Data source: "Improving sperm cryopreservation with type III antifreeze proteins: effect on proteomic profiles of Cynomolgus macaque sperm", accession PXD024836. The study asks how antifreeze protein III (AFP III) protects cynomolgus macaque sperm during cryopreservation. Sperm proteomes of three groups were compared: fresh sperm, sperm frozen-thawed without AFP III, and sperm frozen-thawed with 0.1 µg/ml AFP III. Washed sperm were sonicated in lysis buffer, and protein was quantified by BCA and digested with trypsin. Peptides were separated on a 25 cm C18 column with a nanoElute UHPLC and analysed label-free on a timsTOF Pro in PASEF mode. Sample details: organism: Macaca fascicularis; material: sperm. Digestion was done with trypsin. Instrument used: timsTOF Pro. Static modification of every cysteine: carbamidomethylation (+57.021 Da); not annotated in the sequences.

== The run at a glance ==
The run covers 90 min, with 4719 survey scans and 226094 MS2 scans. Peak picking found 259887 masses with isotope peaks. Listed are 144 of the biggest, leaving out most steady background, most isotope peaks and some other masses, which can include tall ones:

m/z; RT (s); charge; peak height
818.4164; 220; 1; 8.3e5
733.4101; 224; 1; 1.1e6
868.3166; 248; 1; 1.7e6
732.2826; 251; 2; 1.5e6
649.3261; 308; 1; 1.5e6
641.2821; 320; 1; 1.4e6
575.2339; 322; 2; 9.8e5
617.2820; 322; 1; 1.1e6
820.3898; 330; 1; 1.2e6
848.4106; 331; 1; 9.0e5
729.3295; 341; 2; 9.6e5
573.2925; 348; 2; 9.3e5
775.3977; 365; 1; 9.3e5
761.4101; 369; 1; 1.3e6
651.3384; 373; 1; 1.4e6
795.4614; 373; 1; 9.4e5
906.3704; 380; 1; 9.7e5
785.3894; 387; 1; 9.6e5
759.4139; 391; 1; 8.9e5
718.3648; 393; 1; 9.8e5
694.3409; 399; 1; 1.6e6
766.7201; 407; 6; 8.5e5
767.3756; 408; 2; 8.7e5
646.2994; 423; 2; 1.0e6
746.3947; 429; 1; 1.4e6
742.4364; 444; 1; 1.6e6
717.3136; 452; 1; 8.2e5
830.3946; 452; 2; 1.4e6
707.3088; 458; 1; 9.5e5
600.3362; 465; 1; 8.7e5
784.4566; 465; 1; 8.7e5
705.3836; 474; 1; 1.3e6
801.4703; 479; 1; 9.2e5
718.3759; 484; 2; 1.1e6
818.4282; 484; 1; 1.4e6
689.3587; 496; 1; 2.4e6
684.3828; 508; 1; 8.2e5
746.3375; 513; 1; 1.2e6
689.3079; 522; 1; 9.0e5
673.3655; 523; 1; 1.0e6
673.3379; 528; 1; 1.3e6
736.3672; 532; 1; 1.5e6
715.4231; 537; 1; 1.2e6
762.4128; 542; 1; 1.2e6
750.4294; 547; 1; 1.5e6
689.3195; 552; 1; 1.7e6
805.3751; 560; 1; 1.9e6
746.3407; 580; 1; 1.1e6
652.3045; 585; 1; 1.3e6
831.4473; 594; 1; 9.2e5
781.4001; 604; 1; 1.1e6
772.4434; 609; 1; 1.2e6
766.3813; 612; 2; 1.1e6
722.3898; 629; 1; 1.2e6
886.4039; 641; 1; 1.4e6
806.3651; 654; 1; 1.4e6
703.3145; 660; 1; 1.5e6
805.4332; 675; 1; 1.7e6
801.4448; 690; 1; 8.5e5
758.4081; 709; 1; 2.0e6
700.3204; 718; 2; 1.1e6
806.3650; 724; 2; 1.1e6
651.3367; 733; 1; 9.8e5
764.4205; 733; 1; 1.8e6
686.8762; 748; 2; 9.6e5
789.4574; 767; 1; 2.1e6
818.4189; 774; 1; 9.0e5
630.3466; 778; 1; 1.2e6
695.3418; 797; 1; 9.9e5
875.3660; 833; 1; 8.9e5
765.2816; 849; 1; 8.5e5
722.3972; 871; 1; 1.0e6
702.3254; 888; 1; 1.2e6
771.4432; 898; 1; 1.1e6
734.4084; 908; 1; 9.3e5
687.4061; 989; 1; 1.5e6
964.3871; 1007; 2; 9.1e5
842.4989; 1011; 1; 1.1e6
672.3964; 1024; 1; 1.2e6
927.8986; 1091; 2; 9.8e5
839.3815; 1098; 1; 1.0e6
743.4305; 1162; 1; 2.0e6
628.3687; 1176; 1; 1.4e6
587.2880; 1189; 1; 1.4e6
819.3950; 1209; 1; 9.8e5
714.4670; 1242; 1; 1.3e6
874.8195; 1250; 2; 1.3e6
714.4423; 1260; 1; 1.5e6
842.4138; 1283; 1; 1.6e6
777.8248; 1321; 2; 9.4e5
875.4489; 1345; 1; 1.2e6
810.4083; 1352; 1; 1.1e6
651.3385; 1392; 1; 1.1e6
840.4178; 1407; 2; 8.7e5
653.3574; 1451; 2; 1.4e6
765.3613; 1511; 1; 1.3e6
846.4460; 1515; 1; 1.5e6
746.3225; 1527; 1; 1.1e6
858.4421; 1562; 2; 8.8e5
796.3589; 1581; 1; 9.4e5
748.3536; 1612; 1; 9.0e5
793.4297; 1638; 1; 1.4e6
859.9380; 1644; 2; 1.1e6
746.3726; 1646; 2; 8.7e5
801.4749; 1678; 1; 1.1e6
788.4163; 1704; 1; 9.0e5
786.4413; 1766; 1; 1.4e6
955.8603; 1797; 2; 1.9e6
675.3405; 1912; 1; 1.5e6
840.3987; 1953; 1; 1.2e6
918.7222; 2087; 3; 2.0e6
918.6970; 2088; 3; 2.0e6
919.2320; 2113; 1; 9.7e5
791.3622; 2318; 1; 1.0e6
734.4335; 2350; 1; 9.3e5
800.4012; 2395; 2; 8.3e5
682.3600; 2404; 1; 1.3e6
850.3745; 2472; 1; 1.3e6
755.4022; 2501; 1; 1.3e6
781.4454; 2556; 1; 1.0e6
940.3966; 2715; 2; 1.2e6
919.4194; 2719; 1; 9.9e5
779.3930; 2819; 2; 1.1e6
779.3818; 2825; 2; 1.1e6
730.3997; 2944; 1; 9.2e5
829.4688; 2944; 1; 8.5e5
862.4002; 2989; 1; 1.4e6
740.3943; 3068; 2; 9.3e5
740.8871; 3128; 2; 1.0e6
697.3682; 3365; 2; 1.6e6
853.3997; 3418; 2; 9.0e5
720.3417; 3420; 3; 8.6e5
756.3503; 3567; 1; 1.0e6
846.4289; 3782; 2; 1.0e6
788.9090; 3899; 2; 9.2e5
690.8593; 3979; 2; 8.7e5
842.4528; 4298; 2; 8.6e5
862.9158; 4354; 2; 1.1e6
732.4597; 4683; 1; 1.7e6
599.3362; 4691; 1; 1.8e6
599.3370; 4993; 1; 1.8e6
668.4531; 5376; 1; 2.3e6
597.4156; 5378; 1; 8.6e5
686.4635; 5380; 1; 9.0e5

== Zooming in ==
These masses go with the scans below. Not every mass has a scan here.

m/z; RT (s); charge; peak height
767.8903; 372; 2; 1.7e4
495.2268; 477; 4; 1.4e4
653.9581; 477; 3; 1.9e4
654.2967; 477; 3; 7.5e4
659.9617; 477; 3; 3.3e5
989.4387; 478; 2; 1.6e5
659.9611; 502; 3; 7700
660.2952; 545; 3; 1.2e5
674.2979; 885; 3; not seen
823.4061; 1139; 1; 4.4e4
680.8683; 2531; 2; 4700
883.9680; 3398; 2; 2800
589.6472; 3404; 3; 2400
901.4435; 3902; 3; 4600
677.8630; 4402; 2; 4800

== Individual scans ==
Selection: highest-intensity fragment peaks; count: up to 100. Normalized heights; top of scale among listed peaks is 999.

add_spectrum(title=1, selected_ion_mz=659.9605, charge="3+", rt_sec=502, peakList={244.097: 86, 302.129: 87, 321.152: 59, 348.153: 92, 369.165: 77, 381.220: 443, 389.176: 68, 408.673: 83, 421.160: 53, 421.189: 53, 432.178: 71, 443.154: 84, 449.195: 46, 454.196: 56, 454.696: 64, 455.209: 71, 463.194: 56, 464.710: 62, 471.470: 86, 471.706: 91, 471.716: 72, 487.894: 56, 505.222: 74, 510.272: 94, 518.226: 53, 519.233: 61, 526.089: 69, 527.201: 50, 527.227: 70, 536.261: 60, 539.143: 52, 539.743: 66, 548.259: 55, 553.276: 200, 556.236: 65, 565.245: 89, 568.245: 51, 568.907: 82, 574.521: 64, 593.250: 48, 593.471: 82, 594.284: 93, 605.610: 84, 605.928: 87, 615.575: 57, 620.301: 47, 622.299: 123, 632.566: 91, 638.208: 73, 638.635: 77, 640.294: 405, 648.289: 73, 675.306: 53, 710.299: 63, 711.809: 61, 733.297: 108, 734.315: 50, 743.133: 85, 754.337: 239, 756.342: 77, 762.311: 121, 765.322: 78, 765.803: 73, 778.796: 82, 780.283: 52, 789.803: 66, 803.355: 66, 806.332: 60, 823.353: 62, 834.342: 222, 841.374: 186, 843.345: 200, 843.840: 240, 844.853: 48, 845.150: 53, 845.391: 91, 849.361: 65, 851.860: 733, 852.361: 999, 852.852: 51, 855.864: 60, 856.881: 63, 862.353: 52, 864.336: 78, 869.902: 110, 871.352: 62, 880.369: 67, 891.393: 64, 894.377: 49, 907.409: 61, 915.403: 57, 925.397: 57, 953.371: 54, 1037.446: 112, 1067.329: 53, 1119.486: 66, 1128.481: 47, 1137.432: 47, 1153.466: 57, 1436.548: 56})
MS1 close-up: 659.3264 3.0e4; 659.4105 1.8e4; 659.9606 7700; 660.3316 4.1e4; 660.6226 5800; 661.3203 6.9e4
Interpreted peaks: y7-NH3(2+) 369.165; y3 381.220; y8(2+) 421.189; y9-NH3(2+) 463.194; y9(2+) 471.716; y10-H2O(2+) 527.227; y5 553.276; y11-NH3(2+) 556.236; y17(3+) 568.245; y12(2+) 593.250; y6-H2O 622.299; y6 640.294; y14(2+) 710.299; b15-NH3(2+) 733.297; y7 754.337; y16(2+) 803.355; y8-H2O 823.353; y8 841.374; y17-NH3(2+) 843.345; y17-NH3(2+) M+1 843.840; y17(2+) 851.860; y17(2+) M+1 852.361; b18-H2O(2+) 907.409; y9-NH3 925.397; b11-H2O 1119.486; y11 1128.481
Ranking:
1. FKPGESFGGETSNSGDPHK - very strong, 99%

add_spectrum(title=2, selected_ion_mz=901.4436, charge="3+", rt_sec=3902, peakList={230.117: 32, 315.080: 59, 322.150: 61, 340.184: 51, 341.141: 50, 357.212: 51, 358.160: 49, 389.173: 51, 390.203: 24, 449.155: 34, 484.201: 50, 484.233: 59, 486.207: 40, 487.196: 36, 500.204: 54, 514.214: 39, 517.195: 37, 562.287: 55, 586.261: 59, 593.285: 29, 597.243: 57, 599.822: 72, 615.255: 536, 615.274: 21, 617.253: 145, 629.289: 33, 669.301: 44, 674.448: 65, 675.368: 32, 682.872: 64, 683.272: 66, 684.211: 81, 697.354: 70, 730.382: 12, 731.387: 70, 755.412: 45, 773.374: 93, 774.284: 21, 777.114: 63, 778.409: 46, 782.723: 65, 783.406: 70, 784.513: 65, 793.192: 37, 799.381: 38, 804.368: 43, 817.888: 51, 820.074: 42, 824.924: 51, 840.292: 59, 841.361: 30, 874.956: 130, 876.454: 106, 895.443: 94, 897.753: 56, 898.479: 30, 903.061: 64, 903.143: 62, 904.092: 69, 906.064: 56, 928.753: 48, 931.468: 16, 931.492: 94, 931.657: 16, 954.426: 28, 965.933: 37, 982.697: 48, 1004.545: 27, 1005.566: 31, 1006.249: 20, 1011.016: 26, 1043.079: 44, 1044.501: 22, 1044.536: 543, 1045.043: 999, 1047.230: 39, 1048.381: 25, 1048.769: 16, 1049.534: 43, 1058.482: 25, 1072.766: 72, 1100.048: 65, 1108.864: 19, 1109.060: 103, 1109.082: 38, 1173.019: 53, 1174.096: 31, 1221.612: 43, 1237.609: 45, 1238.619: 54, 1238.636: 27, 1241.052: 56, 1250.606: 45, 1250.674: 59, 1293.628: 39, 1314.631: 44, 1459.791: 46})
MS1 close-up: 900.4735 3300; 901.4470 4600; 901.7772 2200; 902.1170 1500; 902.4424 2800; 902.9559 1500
Interpreted peaks: internal PEL 340.184; internal IKN[Deamidated] 357.212; b3 358.160; internal EQEP 484.201; b4 486.207; y5 562.287; b5-H2O 597.243; b5 615.255; y6 675.368; y13(2+) 730.382; b7 841.361; y16(2+) 874.956; parent-H2O(3+) 895.443; y17(2+) 931.492; b8 954.426; y19(2+) 1044.536; y19(2+) M+1 1045.043; y20-H2O(2+) 1100.048; y20(2+) 1109.060; y22(2+) 1237.609; y23-NH3(2+) 1293.628; y13 1459.791
Ranking:
1. VEEQEPELTSTPNFVVEVIKN[Deamidated]DGK - weak, 60%

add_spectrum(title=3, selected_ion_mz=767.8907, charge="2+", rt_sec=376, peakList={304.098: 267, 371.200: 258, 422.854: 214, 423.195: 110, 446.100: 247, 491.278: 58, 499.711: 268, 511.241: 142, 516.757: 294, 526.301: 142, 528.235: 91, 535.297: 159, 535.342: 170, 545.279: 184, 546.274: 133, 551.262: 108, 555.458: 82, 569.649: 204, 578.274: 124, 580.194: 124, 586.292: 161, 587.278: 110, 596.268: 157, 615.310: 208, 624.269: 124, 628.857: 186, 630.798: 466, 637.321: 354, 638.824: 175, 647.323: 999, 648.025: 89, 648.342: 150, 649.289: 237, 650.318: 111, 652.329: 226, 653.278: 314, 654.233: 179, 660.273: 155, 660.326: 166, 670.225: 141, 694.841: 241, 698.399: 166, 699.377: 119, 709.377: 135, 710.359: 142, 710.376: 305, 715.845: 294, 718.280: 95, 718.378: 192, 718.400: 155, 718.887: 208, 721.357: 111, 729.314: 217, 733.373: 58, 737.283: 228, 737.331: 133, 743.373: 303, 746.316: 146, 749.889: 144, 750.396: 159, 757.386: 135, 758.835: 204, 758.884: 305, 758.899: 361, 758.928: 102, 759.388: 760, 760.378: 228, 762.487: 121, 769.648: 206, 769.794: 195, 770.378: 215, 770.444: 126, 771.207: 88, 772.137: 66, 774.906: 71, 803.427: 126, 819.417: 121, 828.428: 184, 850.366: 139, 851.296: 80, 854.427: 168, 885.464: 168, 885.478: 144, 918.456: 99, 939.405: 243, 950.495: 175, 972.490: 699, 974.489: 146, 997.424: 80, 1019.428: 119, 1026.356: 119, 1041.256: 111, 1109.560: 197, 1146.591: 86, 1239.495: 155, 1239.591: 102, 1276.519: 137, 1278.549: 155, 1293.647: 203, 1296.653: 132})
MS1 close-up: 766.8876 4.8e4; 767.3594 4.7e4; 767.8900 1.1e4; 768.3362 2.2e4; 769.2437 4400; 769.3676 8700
Interpreted peaks: y3 371.200; b6-H2O 545.279; y10-H2O(2+) 546.274; y5 586.292; y12-NH3(2+) 638.824; y12(2+) 647.323; b7 650.318; b14(2+) 694.841; y6 699.377; parent-H2O(2+) 758.899; parent-NH3(2+) 759.388; y8 885.478; y9 972.490; y10 1109.560; b12-H2O 1146.591; y12 1293.647
Ranking:
1. AGLPSHSSVISQHSK - very strong, 99%

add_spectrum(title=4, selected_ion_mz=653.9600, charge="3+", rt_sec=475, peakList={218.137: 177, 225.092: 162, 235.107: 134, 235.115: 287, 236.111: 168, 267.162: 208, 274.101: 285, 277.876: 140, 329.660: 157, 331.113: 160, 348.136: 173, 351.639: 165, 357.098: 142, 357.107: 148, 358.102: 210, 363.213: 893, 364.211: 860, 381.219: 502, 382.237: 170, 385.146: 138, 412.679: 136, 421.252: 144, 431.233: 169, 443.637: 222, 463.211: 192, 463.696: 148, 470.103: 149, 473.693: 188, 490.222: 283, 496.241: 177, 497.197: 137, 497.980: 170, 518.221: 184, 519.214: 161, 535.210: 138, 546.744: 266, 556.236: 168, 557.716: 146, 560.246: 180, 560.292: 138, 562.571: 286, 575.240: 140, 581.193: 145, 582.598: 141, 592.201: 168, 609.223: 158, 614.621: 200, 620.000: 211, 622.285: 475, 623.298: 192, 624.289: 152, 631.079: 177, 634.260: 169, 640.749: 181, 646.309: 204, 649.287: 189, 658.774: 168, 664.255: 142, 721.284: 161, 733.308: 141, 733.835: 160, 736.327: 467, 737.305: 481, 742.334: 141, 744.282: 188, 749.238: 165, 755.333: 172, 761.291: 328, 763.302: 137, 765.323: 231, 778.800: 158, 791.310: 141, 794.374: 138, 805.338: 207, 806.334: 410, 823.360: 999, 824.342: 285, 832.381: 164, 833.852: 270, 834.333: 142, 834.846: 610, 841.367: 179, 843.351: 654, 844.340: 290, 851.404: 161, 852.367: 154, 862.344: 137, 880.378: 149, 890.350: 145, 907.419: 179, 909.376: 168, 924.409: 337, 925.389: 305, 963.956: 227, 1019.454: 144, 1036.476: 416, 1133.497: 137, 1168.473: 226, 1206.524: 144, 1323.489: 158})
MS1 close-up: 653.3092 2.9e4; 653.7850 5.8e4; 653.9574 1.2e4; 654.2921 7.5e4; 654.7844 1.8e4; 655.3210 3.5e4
Interpreted peaks: internal GES 274.101; y3 381.219; y4 496.241; y10-H2O(2+) 518.221; b11-H2O(2+) 560.246; y12-H2O(2+) 575.240; y6 622.285; b6 646.309; y7 736.327; y8-H2O 805.338; y8-NH3 806.334; y8 823.360; b8-H2O 832.381; y17-H2O(2+) 833.852; y17-NH3(2+) 834.333; b9 907.419; y9 924.409; b12-H2O 1206.524
Ranking:
1. FKPGESFGGETSNS[Dehydrated]GDPHK - very weak, 15%
2. FKPGESFGGETSNSGD[Dehydrated]PHK - very weak, 10%
The fragments leave the site open.

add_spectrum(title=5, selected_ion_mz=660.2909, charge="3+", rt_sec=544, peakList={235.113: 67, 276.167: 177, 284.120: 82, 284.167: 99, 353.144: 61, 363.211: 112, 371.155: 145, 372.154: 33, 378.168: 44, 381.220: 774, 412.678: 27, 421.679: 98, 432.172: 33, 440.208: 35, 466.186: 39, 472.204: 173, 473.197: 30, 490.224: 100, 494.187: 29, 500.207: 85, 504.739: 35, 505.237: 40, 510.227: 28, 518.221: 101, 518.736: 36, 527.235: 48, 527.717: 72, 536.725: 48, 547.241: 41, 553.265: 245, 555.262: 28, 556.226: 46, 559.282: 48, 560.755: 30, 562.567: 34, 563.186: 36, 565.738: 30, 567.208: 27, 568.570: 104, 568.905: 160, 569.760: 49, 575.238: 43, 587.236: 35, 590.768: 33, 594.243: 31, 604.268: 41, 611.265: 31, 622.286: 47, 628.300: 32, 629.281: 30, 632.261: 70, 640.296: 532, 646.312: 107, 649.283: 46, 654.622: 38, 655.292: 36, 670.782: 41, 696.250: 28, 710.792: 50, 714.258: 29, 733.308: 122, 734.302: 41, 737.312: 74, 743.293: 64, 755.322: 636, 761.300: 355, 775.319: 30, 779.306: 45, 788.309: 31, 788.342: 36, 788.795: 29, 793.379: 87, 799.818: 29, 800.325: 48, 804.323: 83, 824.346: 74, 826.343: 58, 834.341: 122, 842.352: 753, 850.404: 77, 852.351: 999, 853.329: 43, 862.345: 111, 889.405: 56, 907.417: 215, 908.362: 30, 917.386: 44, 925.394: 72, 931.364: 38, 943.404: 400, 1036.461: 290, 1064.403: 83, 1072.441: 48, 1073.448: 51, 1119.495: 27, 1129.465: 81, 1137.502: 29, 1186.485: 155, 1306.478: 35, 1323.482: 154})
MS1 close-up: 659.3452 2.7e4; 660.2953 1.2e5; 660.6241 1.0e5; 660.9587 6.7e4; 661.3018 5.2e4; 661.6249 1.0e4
Relative to scan 1, this peptide measures about 0.99 Da heavier. The peaks in common include scan 1's y3, y5 and y6. Shifted by that mass, divided by the ion's charge: scan 1's y7 to 755.322, y8 to 842.352, y8(2+) to 421.679, y9(2+) to 472.204, y11 to 1129.465.
Interpreted peaks: b2 276.167; internal PGE 284.120; y2 284.167; y3-H2O 363.211; y7(2+) 378.168; y3 381.220; y8-H2O(2+) 412.678; y8(2+) 421.679; y9(2+) 472.204; b10-NH3(2+) 510.227; internal PGESF 518.221; b10(2+) 518.736; y10-H2O(2+) 527.717; y10(2+) 536.725; y5 553.265; y11-H2O(2+) 556.226; b5 559.282; y17(3+) 568.570; y17(3+) M+1 568.905; internal PGESFG 575.238; b12-NH3(2+) 604.268; y18(3+) 611.265; y6-H2O 622.286; b6-H2O 628.300; b6-NH3 629.281; y6 640.296; b6 646.312; parent-NH3(3+) 654.622; y14(2+) 710.792; b15-H2O(2+) 733.308; y7-H2O 737.312; y7 755.322; y15(2+) 775.319; b7 793.379; b16(2+) 799.818; b16(2+) M+1 800.325; y8-H2O 824.346; y8 842.352; b8 850.404; y17(2+) 852.351; b9-H2O 889.405; b9 907.417; b18-NH3(2+) 908.362; y9-H2O 925.394; y9 943.404; b10 1036.461; y10 1072.441; y10 M+1 1073.448; b11-H2O 1119.495; y11 1129.465; b11 1137.502; y12 1186.485
Ranking:
1. FKPGESFGGETSN[Deamidated]SGDPHK - very strong, 99%

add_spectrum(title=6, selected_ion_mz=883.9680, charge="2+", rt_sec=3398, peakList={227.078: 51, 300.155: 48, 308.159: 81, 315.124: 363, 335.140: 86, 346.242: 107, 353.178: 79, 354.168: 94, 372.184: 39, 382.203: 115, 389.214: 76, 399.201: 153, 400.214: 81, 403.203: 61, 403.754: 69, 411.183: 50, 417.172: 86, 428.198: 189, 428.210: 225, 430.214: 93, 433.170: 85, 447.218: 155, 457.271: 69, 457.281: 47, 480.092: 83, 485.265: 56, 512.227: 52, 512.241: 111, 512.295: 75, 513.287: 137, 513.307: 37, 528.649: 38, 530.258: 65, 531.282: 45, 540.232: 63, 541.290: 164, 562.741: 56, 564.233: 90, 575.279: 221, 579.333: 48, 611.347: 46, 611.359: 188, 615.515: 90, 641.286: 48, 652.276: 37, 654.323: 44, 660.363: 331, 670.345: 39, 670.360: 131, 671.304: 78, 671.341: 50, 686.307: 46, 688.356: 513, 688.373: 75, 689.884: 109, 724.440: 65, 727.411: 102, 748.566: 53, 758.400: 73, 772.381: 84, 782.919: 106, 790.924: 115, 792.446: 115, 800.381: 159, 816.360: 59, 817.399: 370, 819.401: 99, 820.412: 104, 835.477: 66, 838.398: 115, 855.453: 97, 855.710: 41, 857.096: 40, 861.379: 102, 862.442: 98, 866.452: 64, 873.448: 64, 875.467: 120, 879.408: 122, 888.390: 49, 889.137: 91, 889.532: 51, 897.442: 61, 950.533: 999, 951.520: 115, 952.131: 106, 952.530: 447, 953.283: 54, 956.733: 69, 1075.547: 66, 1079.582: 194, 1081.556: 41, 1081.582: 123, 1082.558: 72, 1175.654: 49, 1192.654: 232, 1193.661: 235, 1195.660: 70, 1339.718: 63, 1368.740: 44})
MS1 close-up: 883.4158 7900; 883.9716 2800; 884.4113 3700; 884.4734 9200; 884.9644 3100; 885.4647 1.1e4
Interpreted peaks: b3 315.124; internal QLF 389.214; y3 399.201; a4 400.214; b4-NH3 411.183; b4 428.210; y4 512.295; y9-H2O(2+) 531.282; b5 575.279; y5 611.359; a6 660.363; b6-H2O 670.345; y11(2+) 670.360; b6-NH3 671.341; b6 688.373; y6 724.440; y13(2+) 790.924; b7-NH3 800.381; b7 817.399; y7-H2O 835.477; y14(2+) 855.453; parent-NH3(2+) 875.467; b8-NH3 897.442; y8 950.533; y9 1079.582; y10-NH3 1175.654; y10 1192.654; y10 M+1 1193.661; y11 1339.718; b12 1368.740
Ranking:
1. GEQLFLEPELVISHR - very strong, 99%

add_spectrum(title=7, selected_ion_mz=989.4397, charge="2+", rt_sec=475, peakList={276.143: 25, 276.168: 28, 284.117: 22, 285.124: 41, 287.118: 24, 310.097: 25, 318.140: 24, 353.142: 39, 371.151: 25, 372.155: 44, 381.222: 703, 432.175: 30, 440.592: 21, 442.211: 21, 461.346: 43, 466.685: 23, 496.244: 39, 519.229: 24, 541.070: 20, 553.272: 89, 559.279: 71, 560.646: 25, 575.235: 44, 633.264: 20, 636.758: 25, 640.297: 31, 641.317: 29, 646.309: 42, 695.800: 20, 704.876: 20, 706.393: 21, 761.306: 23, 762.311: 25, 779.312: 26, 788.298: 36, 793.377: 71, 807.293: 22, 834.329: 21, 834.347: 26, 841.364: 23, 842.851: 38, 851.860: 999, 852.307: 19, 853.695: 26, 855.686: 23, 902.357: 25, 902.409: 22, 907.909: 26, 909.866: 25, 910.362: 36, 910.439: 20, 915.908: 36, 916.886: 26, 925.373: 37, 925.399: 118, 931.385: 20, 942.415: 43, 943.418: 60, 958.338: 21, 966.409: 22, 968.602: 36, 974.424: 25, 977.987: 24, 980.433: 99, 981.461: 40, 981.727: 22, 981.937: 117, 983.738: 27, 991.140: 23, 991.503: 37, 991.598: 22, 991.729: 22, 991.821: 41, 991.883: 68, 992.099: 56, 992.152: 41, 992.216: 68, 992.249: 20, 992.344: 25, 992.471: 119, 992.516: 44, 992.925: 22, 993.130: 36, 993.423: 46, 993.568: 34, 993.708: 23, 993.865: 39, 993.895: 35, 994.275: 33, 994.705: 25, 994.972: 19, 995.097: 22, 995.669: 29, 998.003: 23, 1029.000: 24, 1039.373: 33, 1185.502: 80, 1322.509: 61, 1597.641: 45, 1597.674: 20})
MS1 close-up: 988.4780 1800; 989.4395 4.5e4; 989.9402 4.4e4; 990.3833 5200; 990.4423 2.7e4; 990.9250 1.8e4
Same neutral mass as scan 1, in a different charge state and at about the same time. Shared peaks include scan 1's y3, y5, y6, y8 and y17(2+).
Interpreted peaks: b2 276.168; internal PGES 371.151; y3 381.222; y4 496.244; y5 553.272; b5 559.279; y6 640.297; b6 646.309; b7 793.377; y8 841.364; y17-H2O(2+) 842.851; y17(2+) 851.860; y18(2+) 915.908; y9-NH3 925.399; y9 942.415; parent-H2O(2+) 980.433; y12 1185.502; b16 1597.674
Ranking:
1. FKPGESFGGETSNSGDPHK - very strong, 99%

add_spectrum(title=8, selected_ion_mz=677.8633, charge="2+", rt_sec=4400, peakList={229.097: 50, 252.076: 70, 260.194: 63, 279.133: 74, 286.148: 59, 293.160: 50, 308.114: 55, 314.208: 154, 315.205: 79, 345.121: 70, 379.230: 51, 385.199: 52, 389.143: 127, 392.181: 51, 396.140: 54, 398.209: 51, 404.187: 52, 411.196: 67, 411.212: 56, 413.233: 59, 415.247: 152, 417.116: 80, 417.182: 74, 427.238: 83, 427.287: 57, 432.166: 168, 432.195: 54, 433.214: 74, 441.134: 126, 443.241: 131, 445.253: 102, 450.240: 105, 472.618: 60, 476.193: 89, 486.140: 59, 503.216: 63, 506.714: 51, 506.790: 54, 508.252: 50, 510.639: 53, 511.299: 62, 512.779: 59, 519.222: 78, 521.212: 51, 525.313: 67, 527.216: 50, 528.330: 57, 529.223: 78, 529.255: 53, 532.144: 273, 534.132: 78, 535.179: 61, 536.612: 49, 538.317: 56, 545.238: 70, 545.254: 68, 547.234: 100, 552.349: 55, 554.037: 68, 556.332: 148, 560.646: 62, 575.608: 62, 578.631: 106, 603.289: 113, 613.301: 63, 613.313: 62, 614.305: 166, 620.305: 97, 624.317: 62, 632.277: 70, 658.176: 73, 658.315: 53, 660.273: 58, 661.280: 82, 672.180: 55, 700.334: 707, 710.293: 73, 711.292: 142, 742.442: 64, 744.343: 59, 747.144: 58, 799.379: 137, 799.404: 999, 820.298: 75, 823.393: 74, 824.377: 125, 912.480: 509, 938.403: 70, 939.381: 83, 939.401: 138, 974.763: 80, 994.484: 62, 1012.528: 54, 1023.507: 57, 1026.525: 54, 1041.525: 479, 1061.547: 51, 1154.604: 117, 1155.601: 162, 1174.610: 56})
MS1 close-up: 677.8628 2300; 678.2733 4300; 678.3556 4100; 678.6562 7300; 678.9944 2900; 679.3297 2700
Interpreted peaks: y2-NH3 286.148; b3 314.208; y3-NH3 433.214; b4 443.241; y3 450.240; b5-H2O 538.317; b5 556.332; y4 613.313; y5 700.334; b7 742.442; y6 799.404; y7 912.480; y8-H2O 1023.507; y8 1041.525; y9 1154.604; y9 M+1 1155.601
Ranking:
1. SILEIVSYFQR - moderate, 65%
2. SIIEIVSYFQR - very weak, 30%
These differ only by I and L, which have the same mass.

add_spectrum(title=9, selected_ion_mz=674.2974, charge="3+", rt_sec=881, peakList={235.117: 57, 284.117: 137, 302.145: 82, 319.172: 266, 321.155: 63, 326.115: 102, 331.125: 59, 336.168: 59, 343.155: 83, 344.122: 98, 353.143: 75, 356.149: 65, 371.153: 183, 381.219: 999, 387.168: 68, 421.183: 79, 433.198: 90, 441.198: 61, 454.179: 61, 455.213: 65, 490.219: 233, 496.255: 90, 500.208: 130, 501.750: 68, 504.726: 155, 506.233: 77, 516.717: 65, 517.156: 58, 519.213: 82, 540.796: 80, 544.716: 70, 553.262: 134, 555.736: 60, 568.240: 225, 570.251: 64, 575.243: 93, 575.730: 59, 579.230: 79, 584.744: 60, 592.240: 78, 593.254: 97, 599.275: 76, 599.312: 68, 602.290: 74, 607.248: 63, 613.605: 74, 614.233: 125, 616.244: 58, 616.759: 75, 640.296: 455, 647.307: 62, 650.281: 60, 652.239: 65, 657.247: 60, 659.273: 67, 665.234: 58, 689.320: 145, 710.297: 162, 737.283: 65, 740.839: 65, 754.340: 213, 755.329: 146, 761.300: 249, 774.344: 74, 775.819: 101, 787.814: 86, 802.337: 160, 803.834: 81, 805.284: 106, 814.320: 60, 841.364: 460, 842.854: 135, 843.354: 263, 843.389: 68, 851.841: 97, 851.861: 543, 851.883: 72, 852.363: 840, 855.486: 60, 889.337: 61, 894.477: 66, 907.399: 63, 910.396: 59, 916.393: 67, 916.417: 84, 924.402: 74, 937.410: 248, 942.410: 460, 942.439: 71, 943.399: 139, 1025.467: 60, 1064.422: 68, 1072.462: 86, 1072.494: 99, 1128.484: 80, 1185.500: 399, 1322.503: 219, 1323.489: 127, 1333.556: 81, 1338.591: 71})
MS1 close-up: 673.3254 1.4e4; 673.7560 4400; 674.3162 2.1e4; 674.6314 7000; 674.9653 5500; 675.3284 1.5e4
Compared with scan 7, this peptide measures about 43.01 Da heavier. The peaks in common include scan 7's y3, y4, y5, y6, y8, y12 and y17(2+). Moved by the same mass, divided by the ion's charge: that scan's b2 to 319.172, b5 to 602.290, b6 to 689.320, y18(2+) to 937.410.
Interpreted peaks: b2-NH3 302.145; b2 319.172; internal PGES 371.153; y3 381.219; y8(2+) 421.183; y4 496.255; y5 553.262; y11-H2O(2+) 555.736; y17(3+) 568.240; internal PGESFG 575.243; y12-NH3(2+) 584.744; y12(2+) 593.254; b5 602.290; y6 640.296; b6 689.320; y14(2+) 710.297; y7 754.340; y8 841.364; y17-H2O(2+) 842.854; y17-NH3(2+) 843.354; y17(2+) 851.861; y17(2+) M+1 852.363; y9-H2O 924.402; y18(2+) 937.410; y9 942.439; y11 1128.484; y12 1185.500
Ranking:
1. FK[Carbamyl]PGESFGGETSNSGDPHK - strong, 85%
2. [Carbamyl]-FKPGESFGGETSNSGDPHK - very weak, 5%
The fragments leave the site open.

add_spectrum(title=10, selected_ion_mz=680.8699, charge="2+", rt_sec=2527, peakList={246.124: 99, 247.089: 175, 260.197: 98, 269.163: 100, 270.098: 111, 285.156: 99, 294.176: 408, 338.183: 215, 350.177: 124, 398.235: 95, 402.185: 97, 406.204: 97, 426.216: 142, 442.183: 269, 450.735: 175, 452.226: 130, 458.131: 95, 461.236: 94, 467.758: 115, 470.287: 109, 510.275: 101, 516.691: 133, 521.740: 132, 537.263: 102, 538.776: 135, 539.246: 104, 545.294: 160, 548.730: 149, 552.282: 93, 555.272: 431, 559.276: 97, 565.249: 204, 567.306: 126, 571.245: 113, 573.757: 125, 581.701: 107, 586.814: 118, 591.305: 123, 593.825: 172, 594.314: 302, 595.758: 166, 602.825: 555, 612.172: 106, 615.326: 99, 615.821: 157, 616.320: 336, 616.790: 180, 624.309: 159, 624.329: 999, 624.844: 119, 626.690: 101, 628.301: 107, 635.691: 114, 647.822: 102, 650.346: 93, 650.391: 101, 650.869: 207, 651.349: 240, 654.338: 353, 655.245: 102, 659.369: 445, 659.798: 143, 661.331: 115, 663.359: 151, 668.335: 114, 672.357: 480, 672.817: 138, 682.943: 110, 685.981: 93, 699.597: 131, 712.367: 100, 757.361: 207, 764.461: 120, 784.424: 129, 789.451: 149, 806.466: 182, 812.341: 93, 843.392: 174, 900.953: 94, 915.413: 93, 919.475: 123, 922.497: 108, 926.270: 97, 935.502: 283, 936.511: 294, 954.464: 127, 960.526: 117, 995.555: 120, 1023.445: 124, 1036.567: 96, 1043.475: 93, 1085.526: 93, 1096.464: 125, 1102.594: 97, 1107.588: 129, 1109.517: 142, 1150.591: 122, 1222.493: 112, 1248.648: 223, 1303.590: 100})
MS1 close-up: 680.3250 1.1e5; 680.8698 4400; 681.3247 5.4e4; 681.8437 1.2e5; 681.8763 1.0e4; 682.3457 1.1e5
Interpreted peaks: y2 294.176; y5-H2O(2+) 338.183; internal PNTE 442.183; y8-NH3(2+) 510.275; b5-H2O 537.263; b5 555.272; y4 594.314; y10-H2O(2+) 615.326; y10-NH3(2+) 615.821; y10(2+) 624.329; b6-H2O 650.346; internal PNTELV 654.338; parent-NH3(2+) 672.357; y6-NH3 789.451; y6 806.466; y7 935.502; y7 M+1 936.511; y8 1036.567; y9 1150.591
Ranking:
1. LPNTELVK[Carbamyl]EFK - moderate, 80%
2. LPNTELVKEFK[Carbamyl] - very weak, 5%
The fragments leave the site open.

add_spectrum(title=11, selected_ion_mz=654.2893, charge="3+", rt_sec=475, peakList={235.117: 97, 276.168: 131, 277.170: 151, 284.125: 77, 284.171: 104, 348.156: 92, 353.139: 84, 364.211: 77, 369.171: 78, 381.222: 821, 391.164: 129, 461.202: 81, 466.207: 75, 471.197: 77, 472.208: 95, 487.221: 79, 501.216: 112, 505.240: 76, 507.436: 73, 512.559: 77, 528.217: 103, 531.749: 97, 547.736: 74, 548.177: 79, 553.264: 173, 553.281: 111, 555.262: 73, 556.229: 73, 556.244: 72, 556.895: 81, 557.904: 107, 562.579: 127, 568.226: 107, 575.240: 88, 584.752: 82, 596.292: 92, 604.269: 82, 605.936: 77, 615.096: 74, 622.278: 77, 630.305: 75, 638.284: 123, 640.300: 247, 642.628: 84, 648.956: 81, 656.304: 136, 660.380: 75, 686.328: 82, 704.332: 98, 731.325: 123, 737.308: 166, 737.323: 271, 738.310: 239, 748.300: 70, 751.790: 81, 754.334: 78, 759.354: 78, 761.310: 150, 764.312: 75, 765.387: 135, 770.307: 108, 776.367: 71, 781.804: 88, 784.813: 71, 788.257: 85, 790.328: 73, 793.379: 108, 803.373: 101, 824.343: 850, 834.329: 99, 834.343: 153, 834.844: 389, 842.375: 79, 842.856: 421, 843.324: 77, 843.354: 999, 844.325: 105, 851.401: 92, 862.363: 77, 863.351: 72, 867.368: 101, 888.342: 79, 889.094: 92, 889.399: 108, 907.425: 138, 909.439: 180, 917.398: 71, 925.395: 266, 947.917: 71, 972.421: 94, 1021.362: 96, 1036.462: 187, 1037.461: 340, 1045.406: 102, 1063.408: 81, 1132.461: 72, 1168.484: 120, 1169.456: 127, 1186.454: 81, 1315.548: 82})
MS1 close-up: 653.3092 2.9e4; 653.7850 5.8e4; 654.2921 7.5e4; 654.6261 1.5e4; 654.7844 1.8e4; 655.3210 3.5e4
Against scan 1, the neutral mass is about 17.01 Da lighter. The peaks in common include scan 1's y3, y5 and y6. Moved by the same mass, divided by the ion's charge: scan 1's y7 to 737.323, y8 to 824.343, y12(2+) to 584.752, y17(2+) to 843.354.
Interpreted peaks: b2 276.168; internal PGE 284.125; y2 284.171; y7(2+) 369.171; y3 381.222; y5 553.281; y11(2+) 556.244; internal PGESFG 575.240; y12(2+) 584.752; b12-NH3(2+) 604.269; y6 640.300; y7 737.323; a7 765.387; b7-NH3 776.367; b16-H2O(2+) 781.804; b7 793.379; y8 824.343; y17-H2O(2+) 834.343; y17-NH3(2+) 834.844; y17(2+) 843.354; b9-H2O 889.399; b9 907.425; y9 925.395; b10 1036.462; y12 1168.484; y13 1315.548
Ranking:
1. FKPGESFGGETSN[Ammonia-loss]SGDPHK - moderate, 70%

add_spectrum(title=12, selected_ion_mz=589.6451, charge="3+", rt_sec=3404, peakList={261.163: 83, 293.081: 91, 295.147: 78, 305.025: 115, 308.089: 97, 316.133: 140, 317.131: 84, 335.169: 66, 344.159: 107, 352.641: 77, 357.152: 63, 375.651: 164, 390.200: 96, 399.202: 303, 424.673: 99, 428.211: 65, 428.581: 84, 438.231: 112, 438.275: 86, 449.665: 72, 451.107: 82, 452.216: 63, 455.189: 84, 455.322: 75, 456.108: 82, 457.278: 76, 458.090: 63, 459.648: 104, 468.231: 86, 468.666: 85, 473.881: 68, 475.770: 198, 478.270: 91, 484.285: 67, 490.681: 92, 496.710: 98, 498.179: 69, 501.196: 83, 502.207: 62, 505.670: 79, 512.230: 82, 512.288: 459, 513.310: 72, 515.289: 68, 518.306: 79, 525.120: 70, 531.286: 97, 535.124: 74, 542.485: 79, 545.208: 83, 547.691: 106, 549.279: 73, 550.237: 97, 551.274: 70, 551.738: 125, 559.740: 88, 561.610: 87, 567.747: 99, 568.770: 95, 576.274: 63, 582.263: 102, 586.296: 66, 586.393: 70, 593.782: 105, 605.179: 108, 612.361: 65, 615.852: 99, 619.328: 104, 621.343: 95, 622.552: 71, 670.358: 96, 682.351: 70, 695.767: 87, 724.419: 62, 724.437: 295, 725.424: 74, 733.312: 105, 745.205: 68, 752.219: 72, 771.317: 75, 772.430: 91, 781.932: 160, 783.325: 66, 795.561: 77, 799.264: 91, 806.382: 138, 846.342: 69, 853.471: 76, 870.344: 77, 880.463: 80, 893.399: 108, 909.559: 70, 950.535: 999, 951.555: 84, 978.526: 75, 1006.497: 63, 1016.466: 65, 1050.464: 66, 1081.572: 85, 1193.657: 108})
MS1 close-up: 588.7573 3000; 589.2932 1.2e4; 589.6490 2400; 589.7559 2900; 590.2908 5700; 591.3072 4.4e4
Same neutral mass as scan 6, at another charge and at about the same time. The peaks in common include scan 6's b4, y3, y4, y6 and y8.
Interpreted peaks: y2-NH3 295.147; internal FLE 390.200; y3 399.202; b4 428.211; y8(2+) 475.770; y4 512.288; y9-H2O(2+) 531.286; b6-H2O 670.358; y6 724.437; y13-H2O(2+) 781.932; y7 853.471; y8 950.535
Ranking:
1. GEQLFLEPELVISHR - strong, 90%

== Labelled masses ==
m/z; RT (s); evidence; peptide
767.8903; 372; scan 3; AGLPSHSSVISQHSK
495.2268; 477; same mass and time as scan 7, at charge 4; FKPGESFGGETSNSGDPHK
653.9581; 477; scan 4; FKPGESFGGETSNS[Dehydrated]GDPHK (only a guess)
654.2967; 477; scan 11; FKPGESFGGETSN[Ammonia-loss]SGDPHK (uncertain)
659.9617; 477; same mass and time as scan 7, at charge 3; FKPGESFGGETSNSGDPHK
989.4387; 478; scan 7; FKPGESFGGETSNSGDPHK
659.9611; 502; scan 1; FKPGESFGGETSNSGDPHK
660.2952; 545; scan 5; FKPGESFGGETSN[Deamidated]SGDPHK
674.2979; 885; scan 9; FK[Carbamyl]PGESFGGETSNSGDPHK (site uncertain)
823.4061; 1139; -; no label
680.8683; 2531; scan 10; LPNTELVK[Carbamyl]EFK (site uncertain)
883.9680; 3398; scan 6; GEQLFLEPELVISHR
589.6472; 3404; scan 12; GEQLFLEPELVISHR
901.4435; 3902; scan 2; VEEQEPELTSTPNFVVEVIKN[Deamidated]DGK (uncertain)
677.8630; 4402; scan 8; SILEIVSYFQR (I or L uncertain)